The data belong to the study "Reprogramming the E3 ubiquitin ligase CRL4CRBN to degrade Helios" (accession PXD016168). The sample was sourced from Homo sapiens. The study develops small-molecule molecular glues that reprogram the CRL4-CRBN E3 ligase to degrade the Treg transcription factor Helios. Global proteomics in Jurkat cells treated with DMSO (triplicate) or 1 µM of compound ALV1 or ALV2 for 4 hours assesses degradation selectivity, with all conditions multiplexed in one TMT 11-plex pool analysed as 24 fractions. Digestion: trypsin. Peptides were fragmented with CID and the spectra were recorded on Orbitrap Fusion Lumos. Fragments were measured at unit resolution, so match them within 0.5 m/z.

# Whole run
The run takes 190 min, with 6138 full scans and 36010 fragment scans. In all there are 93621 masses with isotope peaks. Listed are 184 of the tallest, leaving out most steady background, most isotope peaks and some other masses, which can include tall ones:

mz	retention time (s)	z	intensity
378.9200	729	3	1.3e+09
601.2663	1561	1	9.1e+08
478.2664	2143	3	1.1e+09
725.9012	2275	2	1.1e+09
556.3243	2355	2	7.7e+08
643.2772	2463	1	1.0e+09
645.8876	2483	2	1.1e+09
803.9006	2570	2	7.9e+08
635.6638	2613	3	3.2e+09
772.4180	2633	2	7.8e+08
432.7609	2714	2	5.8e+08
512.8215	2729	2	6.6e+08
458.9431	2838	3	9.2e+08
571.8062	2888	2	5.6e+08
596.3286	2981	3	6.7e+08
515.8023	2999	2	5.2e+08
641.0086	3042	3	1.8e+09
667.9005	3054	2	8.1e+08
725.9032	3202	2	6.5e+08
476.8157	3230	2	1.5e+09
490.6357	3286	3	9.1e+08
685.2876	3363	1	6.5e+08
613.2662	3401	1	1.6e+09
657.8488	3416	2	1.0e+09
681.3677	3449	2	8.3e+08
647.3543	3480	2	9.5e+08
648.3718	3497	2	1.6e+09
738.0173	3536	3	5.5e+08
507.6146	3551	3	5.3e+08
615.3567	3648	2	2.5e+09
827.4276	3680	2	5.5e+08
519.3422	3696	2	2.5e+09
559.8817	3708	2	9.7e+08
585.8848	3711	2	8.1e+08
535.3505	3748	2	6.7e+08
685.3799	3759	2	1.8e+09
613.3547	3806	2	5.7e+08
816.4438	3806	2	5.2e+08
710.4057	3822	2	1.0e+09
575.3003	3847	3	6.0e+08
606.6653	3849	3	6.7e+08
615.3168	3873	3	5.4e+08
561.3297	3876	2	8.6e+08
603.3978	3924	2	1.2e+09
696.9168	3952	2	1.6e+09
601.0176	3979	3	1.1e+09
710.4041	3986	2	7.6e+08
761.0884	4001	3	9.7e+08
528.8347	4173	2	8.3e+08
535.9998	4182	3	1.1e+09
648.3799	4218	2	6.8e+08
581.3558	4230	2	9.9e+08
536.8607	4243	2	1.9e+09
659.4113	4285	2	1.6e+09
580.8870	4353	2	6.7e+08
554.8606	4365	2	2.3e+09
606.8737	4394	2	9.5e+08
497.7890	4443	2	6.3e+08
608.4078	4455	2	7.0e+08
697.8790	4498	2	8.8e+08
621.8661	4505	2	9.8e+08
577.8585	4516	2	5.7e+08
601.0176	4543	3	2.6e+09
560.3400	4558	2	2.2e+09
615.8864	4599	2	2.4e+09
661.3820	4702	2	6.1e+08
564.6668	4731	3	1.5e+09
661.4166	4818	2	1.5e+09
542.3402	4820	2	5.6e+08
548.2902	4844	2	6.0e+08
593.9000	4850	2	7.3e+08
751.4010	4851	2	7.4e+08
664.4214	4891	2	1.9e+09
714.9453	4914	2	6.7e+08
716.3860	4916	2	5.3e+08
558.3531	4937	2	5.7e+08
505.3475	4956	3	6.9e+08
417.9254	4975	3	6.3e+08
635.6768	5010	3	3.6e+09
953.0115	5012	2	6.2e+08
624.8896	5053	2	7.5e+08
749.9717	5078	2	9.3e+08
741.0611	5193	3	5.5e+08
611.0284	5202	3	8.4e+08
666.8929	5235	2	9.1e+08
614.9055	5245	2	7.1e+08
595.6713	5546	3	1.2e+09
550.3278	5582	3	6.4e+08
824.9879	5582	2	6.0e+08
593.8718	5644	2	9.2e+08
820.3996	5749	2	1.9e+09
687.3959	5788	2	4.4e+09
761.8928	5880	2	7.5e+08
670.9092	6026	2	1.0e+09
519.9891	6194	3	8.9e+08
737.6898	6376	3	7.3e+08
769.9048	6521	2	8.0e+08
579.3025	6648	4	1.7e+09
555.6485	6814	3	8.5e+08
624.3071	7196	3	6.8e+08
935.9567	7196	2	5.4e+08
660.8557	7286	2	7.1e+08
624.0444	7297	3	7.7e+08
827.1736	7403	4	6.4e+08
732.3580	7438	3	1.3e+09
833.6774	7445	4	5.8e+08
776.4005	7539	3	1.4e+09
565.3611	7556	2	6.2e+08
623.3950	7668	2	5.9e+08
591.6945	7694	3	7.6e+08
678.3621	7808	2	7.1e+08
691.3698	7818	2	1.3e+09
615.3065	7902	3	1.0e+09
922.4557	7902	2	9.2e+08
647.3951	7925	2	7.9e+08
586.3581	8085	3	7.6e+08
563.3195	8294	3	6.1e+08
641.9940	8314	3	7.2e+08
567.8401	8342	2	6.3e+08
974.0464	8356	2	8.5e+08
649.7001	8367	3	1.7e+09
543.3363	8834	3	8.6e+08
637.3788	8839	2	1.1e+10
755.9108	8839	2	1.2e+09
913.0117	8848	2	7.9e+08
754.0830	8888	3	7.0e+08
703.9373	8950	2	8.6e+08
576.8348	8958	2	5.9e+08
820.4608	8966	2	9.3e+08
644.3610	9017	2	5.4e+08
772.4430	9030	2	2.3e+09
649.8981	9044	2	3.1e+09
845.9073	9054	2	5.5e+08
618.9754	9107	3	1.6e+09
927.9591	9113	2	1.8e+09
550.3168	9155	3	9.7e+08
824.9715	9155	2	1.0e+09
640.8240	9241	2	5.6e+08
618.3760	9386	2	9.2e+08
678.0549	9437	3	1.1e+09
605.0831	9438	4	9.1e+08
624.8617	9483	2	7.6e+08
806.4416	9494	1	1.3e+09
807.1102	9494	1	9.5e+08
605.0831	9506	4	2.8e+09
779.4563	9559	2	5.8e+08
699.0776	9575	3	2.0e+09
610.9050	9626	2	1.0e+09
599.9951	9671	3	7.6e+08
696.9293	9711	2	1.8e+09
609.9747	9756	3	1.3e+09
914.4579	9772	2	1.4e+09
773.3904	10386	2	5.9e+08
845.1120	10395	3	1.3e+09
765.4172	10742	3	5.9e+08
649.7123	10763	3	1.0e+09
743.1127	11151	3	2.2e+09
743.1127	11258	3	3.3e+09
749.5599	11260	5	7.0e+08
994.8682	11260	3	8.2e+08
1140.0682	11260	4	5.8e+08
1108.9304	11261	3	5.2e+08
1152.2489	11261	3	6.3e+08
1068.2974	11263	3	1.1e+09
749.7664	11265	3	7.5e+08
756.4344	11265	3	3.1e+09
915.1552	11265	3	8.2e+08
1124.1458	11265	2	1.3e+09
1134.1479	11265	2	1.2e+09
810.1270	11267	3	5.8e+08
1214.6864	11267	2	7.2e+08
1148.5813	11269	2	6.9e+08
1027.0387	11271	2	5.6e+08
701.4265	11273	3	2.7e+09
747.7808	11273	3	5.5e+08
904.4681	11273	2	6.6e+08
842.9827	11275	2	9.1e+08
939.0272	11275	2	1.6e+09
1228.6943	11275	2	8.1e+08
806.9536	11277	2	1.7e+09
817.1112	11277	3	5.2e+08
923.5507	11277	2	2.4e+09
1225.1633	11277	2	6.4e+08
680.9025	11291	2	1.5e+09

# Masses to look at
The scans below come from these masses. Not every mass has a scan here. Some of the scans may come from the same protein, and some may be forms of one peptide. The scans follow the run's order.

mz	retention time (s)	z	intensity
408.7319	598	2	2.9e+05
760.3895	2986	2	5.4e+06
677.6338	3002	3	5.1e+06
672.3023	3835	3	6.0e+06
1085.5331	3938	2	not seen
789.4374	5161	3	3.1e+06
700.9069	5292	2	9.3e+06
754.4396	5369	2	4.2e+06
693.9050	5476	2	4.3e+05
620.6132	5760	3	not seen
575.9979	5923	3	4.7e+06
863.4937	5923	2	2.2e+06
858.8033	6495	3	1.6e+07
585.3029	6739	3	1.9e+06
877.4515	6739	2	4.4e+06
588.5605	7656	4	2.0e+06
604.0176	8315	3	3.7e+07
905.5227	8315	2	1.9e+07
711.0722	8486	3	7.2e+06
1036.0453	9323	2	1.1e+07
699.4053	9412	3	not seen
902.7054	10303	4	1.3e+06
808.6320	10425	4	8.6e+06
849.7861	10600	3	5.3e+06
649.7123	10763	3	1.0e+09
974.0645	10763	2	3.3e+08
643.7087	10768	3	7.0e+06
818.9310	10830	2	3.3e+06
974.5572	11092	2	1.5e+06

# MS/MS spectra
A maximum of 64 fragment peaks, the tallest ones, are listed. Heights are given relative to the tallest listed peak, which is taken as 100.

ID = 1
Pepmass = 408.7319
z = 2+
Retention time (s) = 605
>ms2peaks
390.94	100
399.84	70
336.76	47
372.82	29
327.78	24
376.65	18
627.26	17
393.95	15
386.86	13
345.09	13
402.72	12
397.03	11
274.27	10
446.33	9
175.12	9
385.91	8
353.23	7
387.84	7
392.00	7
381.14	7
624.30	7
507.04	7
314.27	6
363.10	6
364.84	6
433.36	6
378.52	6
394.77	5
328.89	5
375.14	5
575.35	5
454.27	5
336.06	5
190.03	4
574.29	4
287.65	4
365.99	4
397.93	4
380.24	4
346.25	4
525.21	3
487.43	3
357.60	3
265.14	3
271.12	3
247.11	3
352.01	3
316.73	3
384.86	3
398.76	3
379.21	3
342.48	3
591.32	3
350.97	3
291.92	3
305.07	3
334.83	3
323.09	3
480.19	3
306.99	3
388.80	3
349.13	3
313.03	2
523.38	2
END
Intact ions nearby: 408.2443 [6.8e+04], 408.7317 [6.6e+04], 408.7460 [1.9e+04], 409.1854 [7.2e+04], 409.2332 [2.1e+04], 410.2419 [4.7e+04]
Marked peaks: none made
Best hit: unidentified

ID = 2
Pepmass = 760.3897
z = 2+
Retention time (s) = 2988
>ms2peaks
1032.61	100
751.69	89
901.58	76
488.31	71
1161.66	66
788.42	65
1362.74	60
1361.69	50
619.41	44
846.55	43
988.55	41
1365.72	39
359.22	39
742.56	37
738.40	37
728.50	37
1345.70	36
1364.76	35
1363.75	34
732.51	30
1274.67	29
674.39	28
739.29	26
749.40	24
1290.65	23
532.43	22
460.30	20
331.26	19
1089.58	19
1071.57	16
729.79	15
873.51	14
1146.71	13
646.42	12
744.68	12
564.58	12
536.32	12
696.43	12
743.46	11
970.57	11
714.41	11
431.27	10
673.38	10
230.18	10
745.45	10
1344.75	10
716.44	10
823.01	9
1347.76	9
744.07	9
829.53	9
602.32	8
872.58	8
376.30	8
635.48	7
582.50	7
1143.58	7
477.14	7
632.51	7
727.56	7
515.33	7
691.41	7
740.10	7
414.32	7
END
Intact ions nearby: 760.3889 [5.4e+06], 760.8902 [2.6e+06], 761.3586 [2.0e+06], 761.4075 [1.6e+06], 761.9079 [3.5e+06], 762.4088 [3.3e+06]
Marked peaks:
431.27 y4
532.43 y5
619.41 y6
732.51 y7
846.55 y8
1032.61 y9
1161.66 y10
359.22 b1
488.31 b2
674.39 b3
788.42 b4
901.58 b5
988.55 b6
1089.58 b7
1146.71 b8
1274.67 b9
1345.70 b10
414.32 y4-NH3
515.33 y5-NH3
602.32 y6-NH3
714.41 y7-H2O
829.53 y8-NH3
1143.58 y10-H2O
970.57 b6-H2O
1071.57 b7-H2O
331.26 a1
460.30 a2
646.42 a3
873.51 a5
751.69 precursor-H2O++
Best hit: [+229.1629]-EEWNLSTGQAR, probability 99%

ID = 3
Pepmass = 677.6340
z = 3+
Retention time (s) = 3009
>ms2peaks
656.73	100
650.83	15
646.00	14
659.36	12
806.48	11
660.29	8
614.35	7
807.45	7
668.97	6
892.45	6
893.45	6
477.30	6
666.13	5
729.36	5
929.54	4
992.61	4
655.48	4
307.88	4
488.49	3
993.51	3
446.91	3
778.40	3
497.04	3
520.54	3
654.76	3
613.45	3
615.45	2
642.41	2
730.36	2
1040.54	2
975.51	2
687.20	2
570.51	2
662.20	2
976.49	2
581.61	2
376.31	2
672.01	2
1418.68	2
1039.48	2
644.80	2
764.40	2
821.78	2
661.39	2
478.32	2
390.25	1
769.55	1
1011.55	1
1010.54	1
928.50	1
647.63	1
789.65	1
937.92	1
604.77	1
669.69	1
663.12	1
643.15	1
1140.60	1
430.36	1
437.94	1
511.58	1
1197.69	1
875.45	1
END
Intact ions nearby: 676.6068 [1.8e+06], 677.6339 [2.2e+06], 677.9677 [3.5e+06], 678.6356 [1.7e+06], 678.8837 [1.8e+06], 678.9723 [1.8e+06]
Marked peaks:
477.30 y4
614.35 y5
307.88 y5++
729.36 y6
892.45 y7
446.91 y7++
1039.48 y8
520.54 y8++
613.45 y9++
659.36 b4
806.48 b5
992.61 b6
570.51 b7++
642.41 b4-NH3
975.51 b6-NH3
478.32 y4 isotope
615.45 y5 isotope
730.36 y6 isotope
807.45 b5 isotope
Best hit: [+229.1629]-AENDFWM[+15.9949]YDHSTNR, probability 99%

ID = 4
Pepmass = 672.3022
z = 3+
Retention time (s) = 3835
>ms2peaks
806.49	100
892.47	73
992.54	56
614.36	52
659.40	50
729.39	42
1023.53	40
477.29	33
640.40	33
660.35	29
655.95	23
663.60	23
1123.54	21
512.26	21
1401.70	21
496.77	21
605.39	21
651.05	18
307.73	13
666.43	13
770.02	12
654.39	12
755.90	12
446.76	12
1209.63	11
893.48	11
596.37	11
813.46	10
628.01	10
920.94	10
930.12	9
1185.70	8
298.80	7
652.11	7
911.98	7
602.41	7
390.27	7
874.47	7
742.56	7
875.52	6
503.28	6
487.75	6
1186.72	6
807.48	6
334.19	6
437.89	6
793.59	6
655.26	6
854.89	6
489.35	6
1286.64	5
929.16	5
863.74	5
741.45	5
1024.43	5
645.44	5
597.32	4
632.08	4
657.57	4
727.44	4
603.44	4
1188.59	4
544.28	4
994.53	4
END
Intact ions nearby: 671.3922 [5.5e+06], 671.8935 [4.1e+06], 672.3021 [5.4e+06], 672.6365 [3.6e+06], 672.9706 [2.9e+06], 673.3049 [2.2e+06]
Against scan 3, the neutral mass is about 16.00 Da lighter. Recurring here: that scan's b5, b6, y4, y5, y5++, y6, y7 and y7++. Shifted by that mass, divided by the ion's charge: that scan's y8 to 1023.53, y8++ to 512.26, y9++ to 605.39.
Marked peaks:
390.27 y3
477.29 y4
614.36 y5
307.73 y5++
729.39 y6
892.47 y7
446.76 y7++
1023.53 y8
512.26 y8++
1209.63 y9
605.39 y9++
793.59 y12++
544.28 b3
659.40 b4
806.49 b5
992.54 b6
496.77 b6++
1123.54 b7
1286.64 b8
1401.70 b9
770.02 b10++
813.46 b11++
920.94 b13++
874.47 y7-H2O
437.89 y7-H2O++
503.28 y8-H2O++
727.44 y11-H2O++
911.98 b13-H2O++
596.37 y5-H2O or y9-H2O++
666.43 precursor-H2O+++
807.48 b5 isotope
893.48 y7 isotope
1024.43 y8 isotope
Best hit: [+229.1629]-AENDFWMYDHSTNR, probability 99%

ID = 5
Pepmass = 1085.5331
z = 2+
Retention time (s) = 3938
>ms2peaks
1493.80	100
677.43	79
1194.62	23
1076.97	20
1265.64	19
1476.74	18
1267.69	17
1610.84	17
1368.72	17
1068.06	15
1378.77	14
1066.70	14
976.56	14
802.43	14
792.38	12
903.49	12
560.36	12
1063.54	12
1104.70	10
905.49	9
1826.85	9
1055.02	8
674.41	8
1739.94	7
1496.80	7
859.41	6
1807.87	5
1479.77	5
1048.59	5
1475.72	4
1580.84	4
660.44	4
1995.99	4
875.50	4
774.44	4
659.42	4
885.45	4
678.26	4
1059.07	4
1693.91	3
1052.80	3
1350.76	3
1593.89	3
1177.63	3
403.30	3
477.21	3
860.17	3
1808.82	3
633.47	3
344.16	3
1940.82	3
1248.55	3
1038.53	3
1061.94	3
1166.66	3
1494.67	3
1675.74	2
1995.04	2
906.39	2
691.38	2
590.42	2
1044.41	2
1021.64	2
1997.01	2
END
Marked peaks:
477.21 y4
590.42 y5
677.43 y6
792.38 y7
905.49 y8
976.56 y9
1104.70 y10
1267.69 y11
1368.72 y12
1496.80 y13
1610.84 y14
1739.94 y15
1826.85 y16
344.16 b1
560.36 b3
674.41 b4
802.43 b5
903.49 b6
1066.70 b7
1194.62 b8
1265.64 b9
1378.77 b10
1493.80 b11
1580.84 b12
1693.91 b13
1807.87 b14
1995.99 b16
659.42 y6-H2O
660.44 y6-NH3
1479.77 y13-NH3
1593.89 y14-NH3
885.45 b6-H2O
1048.59 b7-H2O
1177.63 b8-NH3
1248.55 b9-NH3
1475.72 b11-H2O
1476.74 b11-NH3
1675.74 b13-H2O
403.30 a2
875.50 a6
1038.53 a7
1166.66 a8
678.26 y6 isotope
906.39 y8 isotope
1494.67 b11 isotope
1997.01 b16 isotope
Best hit: [+229.1629]-NSENQTYQALDSLNTSR, probability 99%

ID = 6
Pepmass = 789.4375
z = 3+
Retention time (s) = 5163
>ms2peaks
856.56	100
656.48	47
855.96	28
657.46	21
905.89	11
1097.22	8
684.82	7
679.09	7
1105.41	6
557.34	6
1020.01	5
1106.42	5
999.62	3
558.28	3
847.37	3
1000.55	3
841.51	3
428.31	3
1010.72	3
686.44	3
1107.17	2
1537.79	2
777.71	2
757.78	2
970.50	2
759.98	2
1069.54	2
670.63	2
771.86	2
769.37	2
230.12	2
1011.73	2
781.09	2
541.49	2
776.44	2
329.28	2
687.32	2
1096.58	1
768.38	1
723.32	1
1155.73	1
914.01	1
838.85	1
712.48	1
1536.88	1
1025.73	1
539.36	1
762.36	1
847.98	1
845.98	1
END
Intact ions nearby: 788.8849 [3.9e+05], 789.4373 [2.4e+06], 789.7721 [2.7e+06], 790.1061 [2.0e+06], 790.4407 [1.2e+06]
Marked peaks:
557.34 y5
686.44 y6
999.62 y9
679.09 y10++
855.96 y13++
970.50 y15++
1020.01 y16++
428.31 b2
656.48 b4
684.82 b8++
905.89 b12++
657.46 b4 isotope
Best hit: [+229.1629]-VVIDPQEK[+229.1629]PSEEPLGDR, probability 99%

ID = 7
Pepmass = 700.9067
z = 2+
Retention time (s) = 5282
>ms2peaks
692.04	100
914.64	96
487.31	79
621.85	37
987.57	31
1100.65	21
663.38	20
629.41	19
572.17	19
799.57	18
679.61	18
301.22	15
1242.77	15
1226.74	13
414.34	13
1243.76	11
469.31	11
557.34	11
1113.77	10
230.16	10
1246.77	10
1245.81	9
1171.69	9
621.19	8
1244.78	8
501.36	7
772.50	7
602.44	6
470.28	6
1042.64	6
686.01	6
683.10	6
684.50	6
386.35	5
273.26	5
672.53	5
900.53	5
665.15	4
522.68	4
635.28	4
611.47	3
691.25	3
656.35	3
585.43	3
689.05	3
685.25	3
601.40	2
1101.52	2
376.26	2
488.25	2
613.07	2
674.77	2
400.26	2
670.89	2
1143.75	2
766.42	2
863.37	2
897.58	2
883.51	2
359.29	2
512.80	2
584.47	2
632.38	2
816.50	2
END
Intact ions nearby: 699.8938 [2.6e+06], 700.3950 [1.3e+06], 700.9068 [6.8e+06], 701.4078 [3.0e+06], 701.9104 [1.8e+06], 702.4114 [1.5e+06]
Marked peaks:
359.29 y3
487.31 y4
602.44 y5
772.50 y7
900.53 y8
987.57 y9
1100.65 y10
301.22 b1
414.34 b2
501.36 b3
629.41 b4
799.57 b6
914.64 b7
1042.64 b8
1113.77 b9
1226.74 b10
469.31 y4-H2O
585.43 y5-NH3
684.50 y6-NH3
883.51 y8-NH3
611.47 b4-H2O
897.58 b7-NH3
273.26 a1
386.35 a2
601.40 a4
672.53 a5
692.04 precursor-H2O++
488.25 y4 isotope
1101.52 y10 isotope
Best hit: [+229.1629]-AISQAVDQALR, probability 99%

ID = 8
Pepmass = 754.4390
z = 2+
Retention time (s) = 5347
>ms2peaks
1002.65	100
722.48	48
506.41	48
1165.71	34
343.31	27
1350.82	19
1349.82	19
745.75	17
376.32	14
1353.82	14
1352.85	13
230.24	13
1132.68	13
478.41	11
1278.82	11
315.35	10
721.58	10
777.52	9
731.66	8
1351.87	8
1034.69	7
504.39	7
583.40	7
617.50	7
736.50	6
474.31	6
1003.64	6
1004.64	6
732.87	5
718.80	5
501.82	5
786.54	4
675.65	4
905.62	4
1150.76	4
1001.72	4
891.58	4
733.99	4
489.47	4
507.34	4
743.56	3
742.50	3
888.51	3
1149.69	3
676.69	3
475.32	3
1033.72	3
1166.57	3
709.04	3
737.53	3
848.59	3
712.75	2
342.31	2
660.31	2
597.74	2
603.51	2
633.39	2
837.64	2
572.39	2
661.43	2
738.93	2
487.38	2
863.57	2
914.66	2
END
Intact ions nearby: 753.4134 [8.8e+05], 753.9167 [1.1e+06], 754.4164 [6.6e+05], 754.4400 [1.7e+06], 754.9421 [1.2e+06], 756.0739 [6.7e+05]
Marked peaks:
376.32 y1
504.39 y2
617.50 y3
777.52 y4
905.62 y5
1002.65 y6
501.82 y6++
1165.71 y7
583.40 y7++
343.31 b1
506.41 b2
603.51 b3
731.66 b4
891.58 b5
1004.64 b6
1132.68 b7
487.38 y2-NH3
888.51 y5-NH3
315.35 a1
478.41 a2
863.57 a5
745.75 precursor-H2O++
507.34 b2 isotope
1003.64 y6 isotope
1166.57 y7 isotope
Best hit: [+229.1629]-LYPQC[+57.0215]LQK[+229.1629], probability 99%

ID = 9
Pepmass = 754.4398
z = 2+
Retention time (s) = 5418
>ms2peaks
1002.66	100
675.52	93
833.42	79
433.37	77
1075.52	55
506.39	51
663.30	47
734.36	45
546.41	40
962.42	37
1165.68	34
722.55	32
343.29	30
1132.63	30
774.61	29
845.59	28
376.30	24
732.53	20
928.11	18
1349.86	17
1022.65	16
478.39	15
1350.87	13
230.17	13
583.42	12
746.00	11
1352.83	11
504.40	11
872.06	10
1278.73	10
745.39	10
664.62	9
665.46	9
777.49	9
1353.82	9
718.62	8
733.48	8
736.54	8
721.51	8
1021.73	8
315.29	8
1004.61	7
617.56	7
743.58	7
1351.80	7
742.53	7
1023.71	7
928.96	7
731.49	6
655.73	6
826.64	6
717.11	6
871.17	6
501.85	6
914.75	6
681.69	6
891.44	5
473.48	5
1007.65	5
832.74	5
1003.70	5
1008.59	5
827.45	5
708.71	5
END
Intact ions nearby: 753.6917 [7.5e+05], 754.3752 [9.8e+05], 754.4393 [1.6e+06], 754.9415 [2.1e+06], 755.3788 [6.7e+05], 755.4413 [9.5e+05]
Same precursor as scan 8. Recurring here: that scan's y1, y2, y3, y4, y6, y6++, y7 and y7++.
Marked peaks:
376.30 y1
504.40 y2
617.56 y3
777.49 y4
1002.66 y6
501.85 y6++
1165.68 y7
583.42 y7++
343.29 b1
506.39 b2
731.49 b4
891.44 b5
1004.61 b6
1132.63 b7
315.29 a1
478.39 a2
745.39 precursor-H2O++
1003.70 y6 isotope
Best hit: [+229.1629]-LYPQC[+57.0215]LQK[+229.1629], probability 99%

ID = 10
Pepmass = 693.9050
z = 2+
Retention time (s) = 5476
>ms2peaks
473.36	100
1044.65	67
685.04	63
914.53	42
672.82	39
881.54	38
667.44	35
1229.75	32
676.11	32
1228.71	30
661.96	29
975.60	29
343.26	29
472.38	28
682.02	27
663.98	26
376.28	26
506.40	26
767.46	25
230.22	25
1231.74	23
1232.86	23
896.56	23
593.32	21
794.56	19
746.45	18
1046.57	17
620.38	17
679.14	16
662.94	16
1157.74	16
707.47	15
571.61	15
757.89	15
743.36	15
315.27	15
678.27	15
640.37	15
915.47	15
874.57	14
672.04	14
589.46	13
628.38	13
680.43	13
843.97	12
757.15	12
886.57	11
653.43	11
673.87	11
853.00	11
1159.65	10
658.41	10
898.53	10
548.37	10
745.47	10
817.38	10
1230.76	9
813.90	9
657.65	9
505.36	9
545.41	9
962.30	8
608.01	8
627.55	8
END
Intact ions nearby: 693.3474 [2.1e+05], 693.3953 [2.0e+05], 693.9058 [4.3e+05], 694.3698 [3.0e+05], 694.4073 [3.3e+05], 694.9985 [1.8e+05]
Marked peaks:
376.28 y1
473.36 y2
620.38 y3
707.47 y4
794.56 y5
881.54 y6
1044.65 y7
343.26 b1
506.40 b2
593.32 b3
680.43 b4
767.46 b5
914.53 b6
896.56 b6-H2O
315.27 a1
886.57 a6
685.04 precursor-H2O++
915.47 b6 isotope
Best hit: [+229.1629]-IYSSSFPK[+229.1629], probability 99%

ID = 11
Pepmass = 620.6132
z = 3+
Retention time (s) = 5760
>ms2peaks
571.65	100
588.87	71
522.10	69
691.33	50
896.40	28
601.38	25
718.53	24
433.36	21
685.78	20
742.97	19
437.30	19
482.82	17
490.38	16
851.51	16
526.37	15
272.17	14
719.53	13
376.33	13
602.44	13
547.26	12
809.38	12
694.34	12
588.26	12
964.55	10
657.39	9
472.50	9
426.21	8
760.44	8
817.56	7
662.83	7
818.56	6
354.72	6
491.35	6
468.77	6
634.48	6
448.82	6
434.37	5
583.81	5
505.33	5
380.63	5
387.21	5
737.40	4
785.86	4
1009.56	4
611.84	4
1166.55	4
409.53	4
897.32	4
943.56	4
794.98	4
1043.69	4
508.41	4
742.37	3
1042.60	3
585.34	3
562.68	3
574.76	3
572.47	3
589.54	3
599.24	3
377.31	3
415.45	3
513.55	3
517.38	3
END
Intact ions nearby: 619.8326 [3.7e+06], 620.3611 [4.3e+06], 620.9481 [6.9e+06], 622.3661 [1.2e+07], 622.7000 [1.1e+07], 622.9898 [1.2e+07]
Marked peaks:
272.17 y2
387.21 y3
547.26 y4
694.34 y5
809.38 y6
896.40 y7
448.82 y7++
1009.56 y8
505.33 y8++
585.34 y9++
634.48 b3
691.33 b4
851.51 b5
426.21 b5++
964.55 b6
482.82 b6++
526.37 b7++
1166.55 b8
583.81 b8++
657.39 b9++
737.40 b10++
794.98 b11++
742.37 y12-H2O++
517.38 b7-H2O++
574.76 b8-H2O++
785.86 b11-H2O++
897.32 y7 isotope
Best hit: [+229.1629]-EFQGC[+57.0215]ISDFC[+57.0215]DPR, probability 99%

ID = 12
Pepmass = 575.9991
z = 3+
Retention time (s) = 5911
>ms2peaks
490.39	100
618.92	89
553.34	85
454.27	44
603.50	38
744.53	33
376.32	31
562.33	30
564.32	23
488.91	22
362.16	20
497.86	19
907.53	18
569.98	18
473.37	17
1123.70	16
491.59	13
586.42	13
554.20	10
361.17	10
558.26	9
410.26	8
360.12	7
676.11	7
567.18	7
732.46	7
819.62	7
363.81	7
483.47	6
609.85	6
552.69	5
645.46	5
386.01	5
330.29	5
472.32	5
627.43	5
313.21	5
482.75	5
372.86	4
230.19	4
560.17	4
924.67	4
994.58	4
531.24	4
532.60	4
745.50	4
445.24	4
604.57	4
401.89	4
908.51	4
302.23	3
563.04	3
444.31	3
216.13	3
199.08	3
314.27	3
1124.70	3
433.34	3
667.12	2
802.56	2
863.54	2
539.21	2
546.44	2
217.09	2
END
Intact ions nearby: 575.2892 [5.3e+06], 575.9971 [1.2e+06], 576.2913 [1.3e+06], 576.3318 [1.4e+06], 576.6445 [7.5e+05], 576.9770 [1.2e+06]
Marked peaks:
376.32 y1
490.39 y2
603.50 y3
302.23 y3++
732.46 y4
819.62 y5
410.26 y5++
558.26 b3
645.46 b4
744.53 b5
372.86 b5++
907.53 b6
454.27 b6++
994.58 b7
497.86 b7++
1123.70 b8
562.33 b8++
618.92 b9++
676.11 b10++
472.32 y2-H2O
473.37 y2-NH3
586.42 y3-NH3
802.56 y5-NH3
627.43 b4-H2O
363.81 b5-H2O++
488.91 b7-H2O++
553.34 b8-H2O++
569.98 precursor-H2O+++
491.59 y2 isotope
604.57 y3 isotope
745.50 b5 isotope
908.51 b6 isotope
1124.70 b8 isotope
Best hit: [+229.1629]-SQISVYSELNK[+229.1629], probability 99%

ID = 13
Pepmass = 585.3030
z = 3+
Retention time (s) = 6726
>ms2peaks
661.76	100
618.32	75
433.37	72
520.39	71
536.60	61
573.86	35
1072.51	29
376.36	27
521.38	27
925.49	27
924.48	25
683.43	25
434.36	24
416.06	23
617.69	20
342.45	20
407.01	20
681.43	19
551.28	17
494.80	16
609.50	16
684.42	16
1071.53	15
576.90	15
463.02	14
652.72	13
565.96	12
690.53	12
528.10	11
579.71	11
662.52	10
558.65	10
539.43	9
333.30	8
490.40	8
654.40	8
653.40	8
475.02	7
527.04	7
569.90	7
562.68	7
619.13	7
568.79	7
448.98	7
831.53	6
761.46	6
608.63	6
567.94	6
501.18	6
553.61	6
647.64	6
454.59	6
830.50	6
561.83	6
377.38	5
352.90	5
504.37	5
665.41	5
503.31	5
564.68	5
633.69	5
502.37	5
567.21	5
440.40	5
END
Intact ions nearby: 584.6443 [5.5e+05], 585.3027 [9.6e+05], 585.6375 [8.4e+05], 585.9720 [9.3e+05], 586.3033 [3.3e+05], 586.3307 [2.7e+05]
Marked peaks:
376.36 y1
433.37 y2
520.39 y3
683.43 y4
342.45 y4++
830.50 y5
416.06 y5++
761.46 b5
924.48 b6
463.02 b6++
1071.53 b7
536.60 b7++
661.76 b9++
665.41 y4-H2O
573.86 y8-H2O++
579.71 precursor-H2O+++
377.38 y1 isotope
434.36 y2 isotope
521.38 y3 isotope
Best hit: [+229.1629]-WSSNGYFYSGK[+229.1629], probability 99%

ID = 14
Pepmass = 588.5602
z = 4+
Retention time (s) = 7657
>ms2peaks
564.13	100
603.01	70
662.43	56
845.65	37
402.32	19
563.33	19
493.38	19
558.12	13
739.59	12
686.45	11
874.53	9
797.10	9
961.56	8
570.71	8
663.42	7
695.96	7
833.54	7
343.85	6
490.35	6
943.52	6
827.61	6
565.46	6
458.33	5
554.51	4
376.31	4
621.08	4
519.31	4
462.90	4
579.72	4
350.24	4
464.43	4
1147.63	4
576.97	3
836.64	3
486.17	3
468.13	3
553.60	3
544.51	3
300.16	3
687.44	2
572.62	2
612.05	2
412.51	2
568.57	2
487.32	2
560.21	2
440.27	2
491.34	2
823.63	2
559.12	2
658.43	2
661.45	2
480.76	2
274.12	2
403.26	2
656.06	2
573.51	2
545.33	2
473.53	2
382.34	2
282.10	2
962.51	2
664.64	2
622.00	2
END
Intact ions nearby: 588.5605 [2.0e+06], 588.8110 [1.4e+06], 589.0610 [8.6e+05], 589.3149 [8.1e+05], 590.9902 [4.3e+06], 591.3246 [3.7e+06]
Marked peaks:
376.31 y1
490.35 y2
686.45 y4
343.85 y4++
823.63 y5
603.01 y8++
402.32 y8+++
695.96 y9++
739.59 y10++
493.38 y10+++
797.10 y11++
845.65 y12++
564.13 y12+++
563.33 b3
662.43 b4
874.53 b6
961.56 b7
1147.63 b8
833.54 b12++
558.12 y12-H2O+++
491.34 y2 isotope
663.42 b4 isotope
687.44 y4 isotope
962.51 b7 isotope
Best hit: [+229.1629]-MMAVPDSWPFHHPVNK[+229.1629], probability 99%

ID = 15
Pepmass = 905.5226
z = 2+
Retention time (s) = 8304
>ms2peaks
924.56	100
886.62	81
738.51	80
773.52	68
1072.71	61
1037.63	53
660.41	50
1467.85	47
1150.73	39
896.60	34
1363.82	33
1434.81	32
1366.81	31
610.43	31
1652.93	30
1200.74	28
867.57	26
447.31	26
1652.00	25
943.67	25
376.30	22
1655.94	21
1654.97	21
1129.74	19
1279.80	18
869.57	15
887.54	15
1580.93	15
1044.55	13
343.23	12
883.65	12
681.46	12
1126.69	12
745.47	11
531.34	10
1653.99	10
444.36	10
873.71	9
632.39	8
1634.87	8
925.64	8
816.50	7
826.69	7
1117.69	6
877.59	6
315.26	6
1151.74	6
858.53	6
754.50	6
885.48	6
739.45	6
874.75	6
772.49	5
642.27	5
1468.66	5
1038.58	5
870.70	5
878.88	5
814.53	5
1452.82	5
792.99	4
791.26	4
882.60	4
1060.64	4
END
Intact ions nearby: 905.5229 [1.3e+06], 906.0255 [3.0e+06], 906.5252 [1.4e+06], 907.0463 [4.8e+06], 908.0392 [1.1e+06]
Marked peaks:
376.30 y1
447.31 y2
610.43 y3
681.46 y4
738.51 y5
867.57 y6
924.56 y7
1037.63 y8
1150.73 y9
1279.80 y10
1366.81 y11
1467.85 y12
343.23 b1
444.36 b2
531.34 b3
660.41 b4
773.52 b5
886.62 b6
943.67 b7
1072.71 b8
1129.74 b9
1200.74 b10
1363.82 b11
1434.81 b12
869.57 b6-NH3
315.26 a1
632.39 a4
745.47 a5
858.53 a6
896.60 precursor-H2O++
739.45 y5 isotope
870.70 b6-NH3 isotope
887.54 b6 isotope
1038.58 y8 isotope
1151.74 y9 isotope
1468.66 y12 isotope
Best hit: [+229.1629]-LTSELLGEGAYAK[+229.1629], probability 99%

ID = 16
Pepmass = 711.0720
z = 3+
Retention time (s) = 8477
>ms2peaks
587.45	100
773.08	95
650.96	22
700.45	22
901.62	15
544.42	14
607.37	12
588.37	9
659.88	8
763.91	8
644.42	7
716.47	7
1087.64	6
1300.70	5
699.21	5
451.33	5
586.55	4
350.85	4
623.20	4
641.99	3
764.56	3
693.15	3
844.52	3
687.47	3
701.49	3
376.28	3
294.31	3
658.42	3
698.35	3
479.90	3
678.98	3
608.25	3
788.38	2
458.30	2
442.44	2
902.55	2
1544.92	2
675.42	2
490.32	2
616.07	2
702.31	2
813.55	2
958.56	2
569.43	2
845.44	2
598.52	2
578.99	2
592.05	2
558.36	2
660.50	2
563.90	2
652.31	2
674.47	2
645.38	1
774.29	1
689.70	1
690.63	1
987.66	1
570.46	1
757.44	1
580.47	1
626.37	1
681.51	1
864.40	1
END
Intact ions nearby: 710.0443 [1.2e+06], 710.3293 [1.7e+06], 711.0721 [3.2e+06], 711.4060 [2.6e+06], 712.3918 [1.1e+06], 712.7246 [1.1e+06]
Marked peaks:
376.28 y1
490.32 y2
587.45 y3
294.31 y3++
700.45 y4
350.85 y4++
813.55 y5
616.07 y10++
687.47 b4
788.38 b5
901.62 b6
1087.64 b8
544.42 b8++
659.88 b11++
716.47 b12++
1544.92 b13
773.08 b13++
1300.70 b11-H2O
650.96 b11-H2O++
763.91 b13-H2O++
588.37 y3 isotope
701.49 y4 isotope
902.55 b6 isotope
Best hit: [+229.1629]-SIQETLGESGSLLPNK[+229.1629], probability 99%

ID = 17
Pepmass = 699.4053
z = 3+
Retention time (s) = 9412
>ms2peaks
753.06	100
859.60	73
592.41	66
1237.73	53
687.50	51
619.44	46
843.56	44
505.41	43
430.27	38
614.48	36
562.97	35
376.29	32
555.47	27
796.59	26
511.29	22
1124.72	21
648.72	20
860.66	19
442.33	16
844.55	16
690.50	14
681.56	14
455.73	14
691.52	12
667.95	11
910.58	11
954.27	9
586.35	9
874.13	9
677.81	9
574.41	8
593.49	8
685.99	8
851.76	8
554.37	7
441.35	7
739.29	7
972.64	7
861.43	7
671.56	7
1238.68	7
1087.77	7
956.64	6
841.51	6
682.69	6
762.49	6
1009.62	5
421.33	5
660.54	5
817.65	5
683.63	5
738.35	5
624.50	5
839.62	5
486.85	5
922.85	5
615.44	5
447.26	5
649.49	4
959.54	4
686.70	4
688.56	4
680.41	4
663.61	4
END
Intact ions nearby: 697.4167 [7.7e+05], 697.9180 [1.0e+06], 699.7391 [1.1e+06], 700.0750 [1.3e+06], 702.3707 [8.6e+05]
Marked peaks: none made
Best hit: no reliable match

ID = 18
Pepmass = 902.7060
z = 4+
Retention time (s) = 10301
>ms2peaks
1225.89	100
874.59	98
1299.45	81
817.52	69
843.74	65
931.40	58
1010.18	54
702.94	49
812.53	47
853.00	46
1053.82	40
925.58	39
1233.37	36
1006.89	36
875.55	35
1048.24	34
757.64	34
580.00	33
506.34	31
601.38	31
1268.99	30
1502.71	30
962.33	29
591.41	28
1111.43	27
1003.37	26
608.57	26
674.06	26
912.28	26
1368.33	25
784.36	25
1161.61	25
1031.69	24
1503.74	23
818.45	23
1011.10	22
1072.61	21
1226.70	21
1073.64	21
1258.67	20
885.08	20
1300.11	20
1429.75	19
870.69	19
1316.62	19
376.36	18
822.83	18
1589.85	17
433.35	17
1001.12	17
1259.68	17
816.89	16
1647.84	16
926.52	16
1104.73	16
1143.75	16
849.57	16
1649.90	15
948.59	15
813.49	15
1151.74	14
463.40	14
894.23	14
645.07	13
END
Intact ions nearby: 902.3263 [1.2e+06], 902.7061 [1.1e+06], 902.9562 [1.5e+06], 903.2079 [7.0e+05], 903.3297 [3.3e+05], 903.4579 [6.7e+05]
Marked peaks:
376.36 y1
433.35 y2
591.41 y4
817.52 y6
874.59 y7
506.34 y8++
580.00 y9++
757.64 y12++
843.74 y14++
608.57 y15+++
1010.18 y17++
674.06 y17+++
1053.82 y18++
702.94 y18+++
1111.43 y19++
1233.37 y21++
822.83 y21+++
1268.99 y22++
1003.37 y26+++
601.38 b3
812.53 b5
925.58 b6
1072.61 b7
1143.75 b8
1258.67 b9
1502.71 b11
1589.85 b12
962.33 b15++
1048.24 b17++
1104.73 b18++
1225.89 b20++
1299.45 b21++
931.40 b23+++
1006.89 b25+++
912.28 y15++ or b22+++
813.49 b5 isotope
818.45 y6 isotope
875.55 y7 isotope
926.52 b6 isotope
1259.68 b9 isotope
1503.74 b11 isotope
Best hit: [+229.1629]-EIEPNLFADEDSPVHGDILEFHGPEGTGK[+229.1629], probability 99%

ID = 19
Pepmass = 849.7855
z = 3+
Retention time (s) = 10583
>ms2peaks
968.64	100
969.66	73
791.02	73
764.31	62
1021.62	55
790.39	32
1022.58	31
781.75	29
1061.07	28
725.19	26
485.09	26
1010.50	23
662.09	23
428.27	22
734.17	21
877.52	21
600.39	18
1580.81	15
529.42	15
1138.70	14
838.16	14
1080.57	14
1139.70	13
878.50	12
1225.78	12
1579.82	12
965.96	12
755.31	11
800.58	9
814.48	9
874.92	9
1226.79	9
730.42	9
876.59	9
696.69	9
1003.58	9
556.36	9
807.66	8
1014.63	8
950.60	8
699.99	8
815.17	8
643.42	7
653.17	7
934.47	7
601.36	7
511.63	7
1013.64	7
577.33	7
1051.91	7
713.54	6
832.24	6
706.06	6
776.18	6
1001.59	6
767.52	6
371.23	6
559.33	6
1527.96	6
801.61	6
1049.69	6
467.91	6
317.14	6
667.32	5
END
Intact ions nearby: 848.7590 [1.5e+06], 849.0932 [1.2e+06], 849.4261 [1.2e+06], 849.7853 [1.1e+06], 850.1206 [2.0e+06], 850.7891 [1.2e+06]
Marked peaks:
371.23 y3
428.27 y4
529.42 y5
600.39 y6
713.54 y7
800.58 y8
968.64 y10
485.09 y10++
1138.70 y12
1225.78 y13
764.31 y16++
807.66 y17++
317.14 b1
556.36 b4
643.42 b5
730.42 b6
877.52 b7
934.47 b8
467.91 b8++
1021.62 b9
662.09 b12++
734.17 b14++
1579.82 b15
790.39 b15++
874.92 b17++
1010.50 b20++
950.60 y10-H2O
1003.58 b9-H2O
725.19 b14-H2O++
781.75 b15-H2O++
601.36 y6 isotope
801.61 y8 isotope
878.50 b7 isotope
969.66 y10 isotope
1022.58 b9 isotope
1226.79 y13 isotope
Best hit: [+229.1629]-SPAASSFGSPGFSGLPASLATGPVR, probability 99%

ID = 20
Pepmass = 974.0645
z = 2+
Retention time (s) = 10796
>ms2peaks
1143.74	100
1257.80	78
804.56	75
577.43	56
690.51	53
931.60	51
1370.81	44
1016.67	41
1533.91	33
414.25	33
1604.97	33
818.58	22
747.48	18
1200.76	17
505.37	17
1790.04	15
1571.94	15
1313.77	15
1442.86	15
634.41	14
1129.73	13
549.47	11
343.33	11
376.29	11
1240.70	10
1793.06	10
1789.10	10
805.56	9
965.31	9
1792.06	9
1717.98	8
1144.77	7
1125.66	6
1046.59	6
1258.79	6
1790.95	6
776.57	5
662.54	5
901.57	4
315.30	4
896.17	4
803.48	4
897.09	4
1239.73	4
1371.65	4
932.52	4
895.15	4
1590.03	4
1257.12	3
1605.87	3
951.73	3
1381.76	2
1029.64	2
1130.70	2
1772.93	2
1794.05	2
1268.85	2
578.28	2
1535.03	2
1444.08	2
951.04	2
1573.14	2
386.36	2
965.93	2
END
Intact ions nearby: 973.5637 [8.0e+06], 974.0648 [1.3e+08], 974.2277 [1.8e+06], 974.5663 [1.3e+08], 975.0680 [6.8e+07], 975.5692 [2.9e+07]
Marked peaks:
376.29 y1
505.37 y2
634.41 y3
747.48 y4
818.58 y5
931.60 y6
1046.59 y7
1143.74 y8
1257.80 y9
1370.81 y10
1533.91 y11
1604.97 y12
343.33 b1
414.25 b2
577.43 b3
690.51 b4
804.56 b5
901.57 b6
1016.67 b7
1129.73 b8
1200.76 b9
1313.77 b10
1442.86 b11
1571.94 b12
1029.64 y7-NH3
1125.66 y8-H2O
1239.73 y9-H2O
1240.70 y9-NH3
315.30 a1
386.36 a2
549.47 a3
662.54 a4
776.57 a5
965.31 precursor-H2O++
578.28 b3 isotope
805.56 b5 isotope
932.52 y6 isotope
1130.70 b8 isotope
1144.77 y8 isotope
1258.79 y9 isotope
1371.65 y10 isotope
1535.03 y11 isotope
1573.14 b12 isotope
1605.87 y12 isotope
Best hit: [+229.1629]-LAYINPDLALEEK[+229.1629], probability 99%

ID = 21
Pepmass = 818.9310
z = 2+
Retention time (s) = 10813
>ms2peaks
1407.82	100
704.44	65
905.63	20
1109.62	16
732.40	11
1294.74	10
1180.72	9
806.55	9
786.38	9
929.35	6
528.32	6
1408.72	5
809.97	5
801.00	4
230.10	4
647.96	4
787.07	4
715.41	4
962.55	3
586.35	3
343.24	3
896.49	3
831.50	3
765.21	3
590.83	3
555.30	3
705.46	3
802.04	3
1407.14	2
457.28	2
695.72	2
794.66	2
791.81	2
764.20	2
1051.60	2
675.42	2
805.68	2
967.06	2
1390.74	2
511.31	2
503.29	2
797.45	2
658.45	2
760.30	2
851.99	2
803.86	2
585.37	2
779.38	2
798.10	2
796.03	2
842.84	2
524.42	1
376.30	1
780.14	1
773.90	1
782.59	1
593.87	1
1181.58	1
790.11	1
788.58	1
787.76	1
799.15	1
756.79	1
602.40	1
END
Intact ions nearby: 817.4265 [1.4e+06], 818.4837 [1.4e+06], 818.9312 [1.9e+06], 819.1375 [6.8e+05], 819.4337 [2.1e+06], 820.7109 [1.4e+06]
Marked peaks:
230.10 y2
343.24 y3
528.32 y5
675.42 y6
732.40 y7
831.50 y8
1051.60 y10
586.35 b3
806.55 b5
905.63 b6
962.55 b7
1109.62 b8
1180.72 b9
1294.74 b10
1407.82 b11
715.41 y7-NH3
809.97 precursor-H2O++
1181.58 b9 isotope
1408.72 b11 isotope
Best hit: [+229.1629]-NLEGYVGFANLPN, probability 99%

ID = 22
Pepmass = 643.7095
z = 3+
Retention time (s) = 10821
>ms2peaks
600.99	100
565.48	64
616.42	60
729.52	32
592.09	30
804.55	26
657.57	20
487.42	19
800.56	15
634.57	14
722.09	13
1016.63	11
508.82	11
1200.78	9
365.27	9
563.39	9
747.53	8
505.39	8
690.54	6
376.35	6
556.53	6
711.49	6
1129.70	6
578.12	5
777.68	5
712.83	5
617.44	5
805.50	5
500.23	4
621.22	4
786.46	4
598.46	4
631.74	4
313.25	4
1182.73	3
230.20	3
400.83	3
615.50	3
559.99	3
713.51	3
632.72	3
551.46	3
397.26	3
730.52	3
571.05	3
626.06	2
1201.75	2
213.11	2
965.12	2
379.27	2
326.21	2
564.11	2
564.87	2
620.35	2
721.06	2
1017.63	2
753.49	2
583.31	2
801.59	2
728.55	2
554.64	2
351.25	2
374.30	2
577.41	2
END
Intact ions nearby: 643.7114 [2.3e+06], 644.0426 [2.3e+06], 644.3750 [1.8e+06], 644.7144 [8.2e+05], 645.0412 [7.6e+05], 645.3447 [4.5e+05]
Marked peaks: none made
Best hit: no peptide assigned

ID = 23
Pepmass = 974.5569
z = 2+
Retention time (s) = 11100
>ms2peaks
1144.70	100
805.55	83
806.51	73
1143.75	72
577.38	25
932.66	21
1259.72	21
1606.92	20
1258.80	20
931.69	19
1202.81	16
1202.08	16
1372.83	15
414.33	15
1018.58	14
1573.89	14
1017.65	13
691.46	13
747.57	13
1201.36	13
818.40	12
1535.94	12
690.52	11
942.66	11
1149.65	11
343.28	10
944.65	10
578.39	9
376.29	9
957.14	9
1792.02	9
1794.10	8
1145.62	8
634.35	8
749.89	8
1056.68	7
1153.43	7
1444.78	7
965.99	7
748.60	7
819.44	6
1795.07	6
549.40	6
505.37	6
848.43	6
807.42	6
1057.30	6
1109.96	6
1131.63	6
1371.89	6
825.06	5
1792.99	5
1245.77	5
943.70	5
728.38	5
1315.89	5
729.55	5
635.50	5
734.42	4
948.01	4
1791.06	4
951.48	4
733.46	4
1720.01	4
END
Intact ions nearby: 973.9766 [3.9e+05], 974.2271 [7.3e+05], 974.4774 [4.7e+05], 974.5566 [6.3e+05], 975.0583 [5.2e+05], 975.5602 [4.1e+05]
Against scan 20, this peptide measures about 0.98 Da heavier. Shared peaks include scan 20's b4, y1, y2, y3, y4, y5, y6 and y8.
Marked peaks:
376.29 y1
505.37 y2
634.35 y3
747.57 y4
818.40 y5
931.69 y6
1143.75 y8
1258.80 y9
1371.89 y10
343.28 b1
414.33 b2
577.38 b3
690.52 b4
805.55 b5
1017.65 b7
549.40 a3
578.39 b3 isotope
748.60 y4 isotope
819.44 y5 isotope
Best hit: [+229.1629]-LAYIN[+0.9840]PDLALEEK[+229.1629], probability 98%

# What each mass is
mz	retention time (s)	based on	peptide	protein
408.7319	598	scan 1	no label	-
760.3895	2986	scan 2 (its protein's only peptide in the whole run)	[+229.1629]-EEWNLSTGQAR	ATAD2B (rests on one peptide)
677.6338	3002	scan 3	[+229.1629]-AENDFWM[+15.9949]YDHSTNR	KBTBD8
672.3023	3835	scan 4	[+229.1629]-AENDFWMYDHSTNR	KBTBD8
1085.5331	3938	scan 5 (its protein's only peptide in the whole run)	[+229.1629]-NSENQTYQALDSLNTSR	RAD54L (rests on one peptide)
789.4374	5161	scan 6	[+229.1629]-VVIDPQEK[+229.1629]PSEEPLGDR	TATDN2
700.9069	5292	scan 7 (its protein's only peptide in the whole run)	[+229.1629]-AISQAVDQALR	ALS2 (rests on one peptide)
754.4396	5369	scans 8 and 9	[+229.1629]-LYPQC[+57.0215]LQK[+229.1629]	KBTBD8
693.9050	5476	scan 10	[+229.1629]-IYSSSFPK[+229.1629]	TATDN2
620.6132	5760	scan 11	[+229.1629]-EFQGC[+57.0215]ISDFC[+57.0215]DPR	TATDN2
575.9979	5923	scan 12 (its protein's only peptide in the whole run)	[+229.1629]-SQISVYSELNK[+229.1629]	NOL11 (rests on one peptide)
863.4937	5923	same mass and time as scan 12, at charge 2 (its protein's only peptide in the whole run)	[+229.1629]-SQISVYSELNK[+229.1629]	NOL11 (rests on one peptide)
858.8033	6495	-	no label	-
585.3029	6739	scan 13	[+229.1629]-WSSNGYFYSGK[+229.1629]	TP53BP1
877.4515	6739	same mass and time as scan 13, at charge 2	[+229.1629]-WSSNGYFYSGK[+229.1629]	TP53BP1
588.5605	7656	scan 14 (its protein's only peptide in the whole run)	[+229.1629]-MMAVPDSWPFHHPVNK[+229.1629]	TAF1 (or a close relative) (rests on one peptide)
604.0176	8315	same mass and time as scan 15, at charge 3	[+229.1629]-LTSELLGEGAYAK[+229.1629]	MKNK1
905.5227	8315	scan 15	[+229.1629]-LTSELLGEGAYAK[+229.1629]	MKNK1
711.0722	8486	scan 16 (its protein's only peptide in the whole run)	[+229.1629]-SIQETLGESGSLLPNK[+229.1629]	CHCHD1 (rests on one peptide)
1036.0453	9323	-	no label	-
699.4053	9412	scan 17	no label	-
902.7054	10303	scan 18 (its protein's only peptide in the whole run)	[+229.1629]-EIEPNLFADEDSPVHGDILEFHGPEGTGK[+229.1629]	XRCC2 (rests on one peptide)
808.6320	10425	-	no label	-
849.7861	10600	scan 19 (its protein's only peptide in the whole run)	[+229.1629]-SPAASSFGSPGFSGLPASLATGPVR	NUP42 (rests on one peptide)
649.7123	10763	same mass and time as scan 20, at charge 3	[+229.1629]-LAYINPDLALEEK[+229.1629]	STIP1
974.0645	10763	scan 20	[+229.1629]-LAYINPDLALEEK[+229.1629]	STIP1
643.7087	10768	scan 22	no label	-
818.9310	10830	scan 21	[+229.1629]-NLEGYVGFANLPN	SEPTIN7
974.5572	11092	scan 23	[+229.1629]-LAYIN[+0.9840]PDLALEEK[+229.1629]	STIP1

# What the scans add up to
- Scans 3, 4, 8 and 9: 2 peptides of Kelch repeat and BTB domain-containing protein 8 (KBTBD8, Q8NFY9). These scans cover residues 356-369 and 592-599 of its 601 residues.
- Scans 6, 10 and 11: 3 peptides of 3'-5' RNA nuclease TATDN2 (TATDN2, Q93075). These scans cover residues 275-291 and 521-541 of its 761 residues.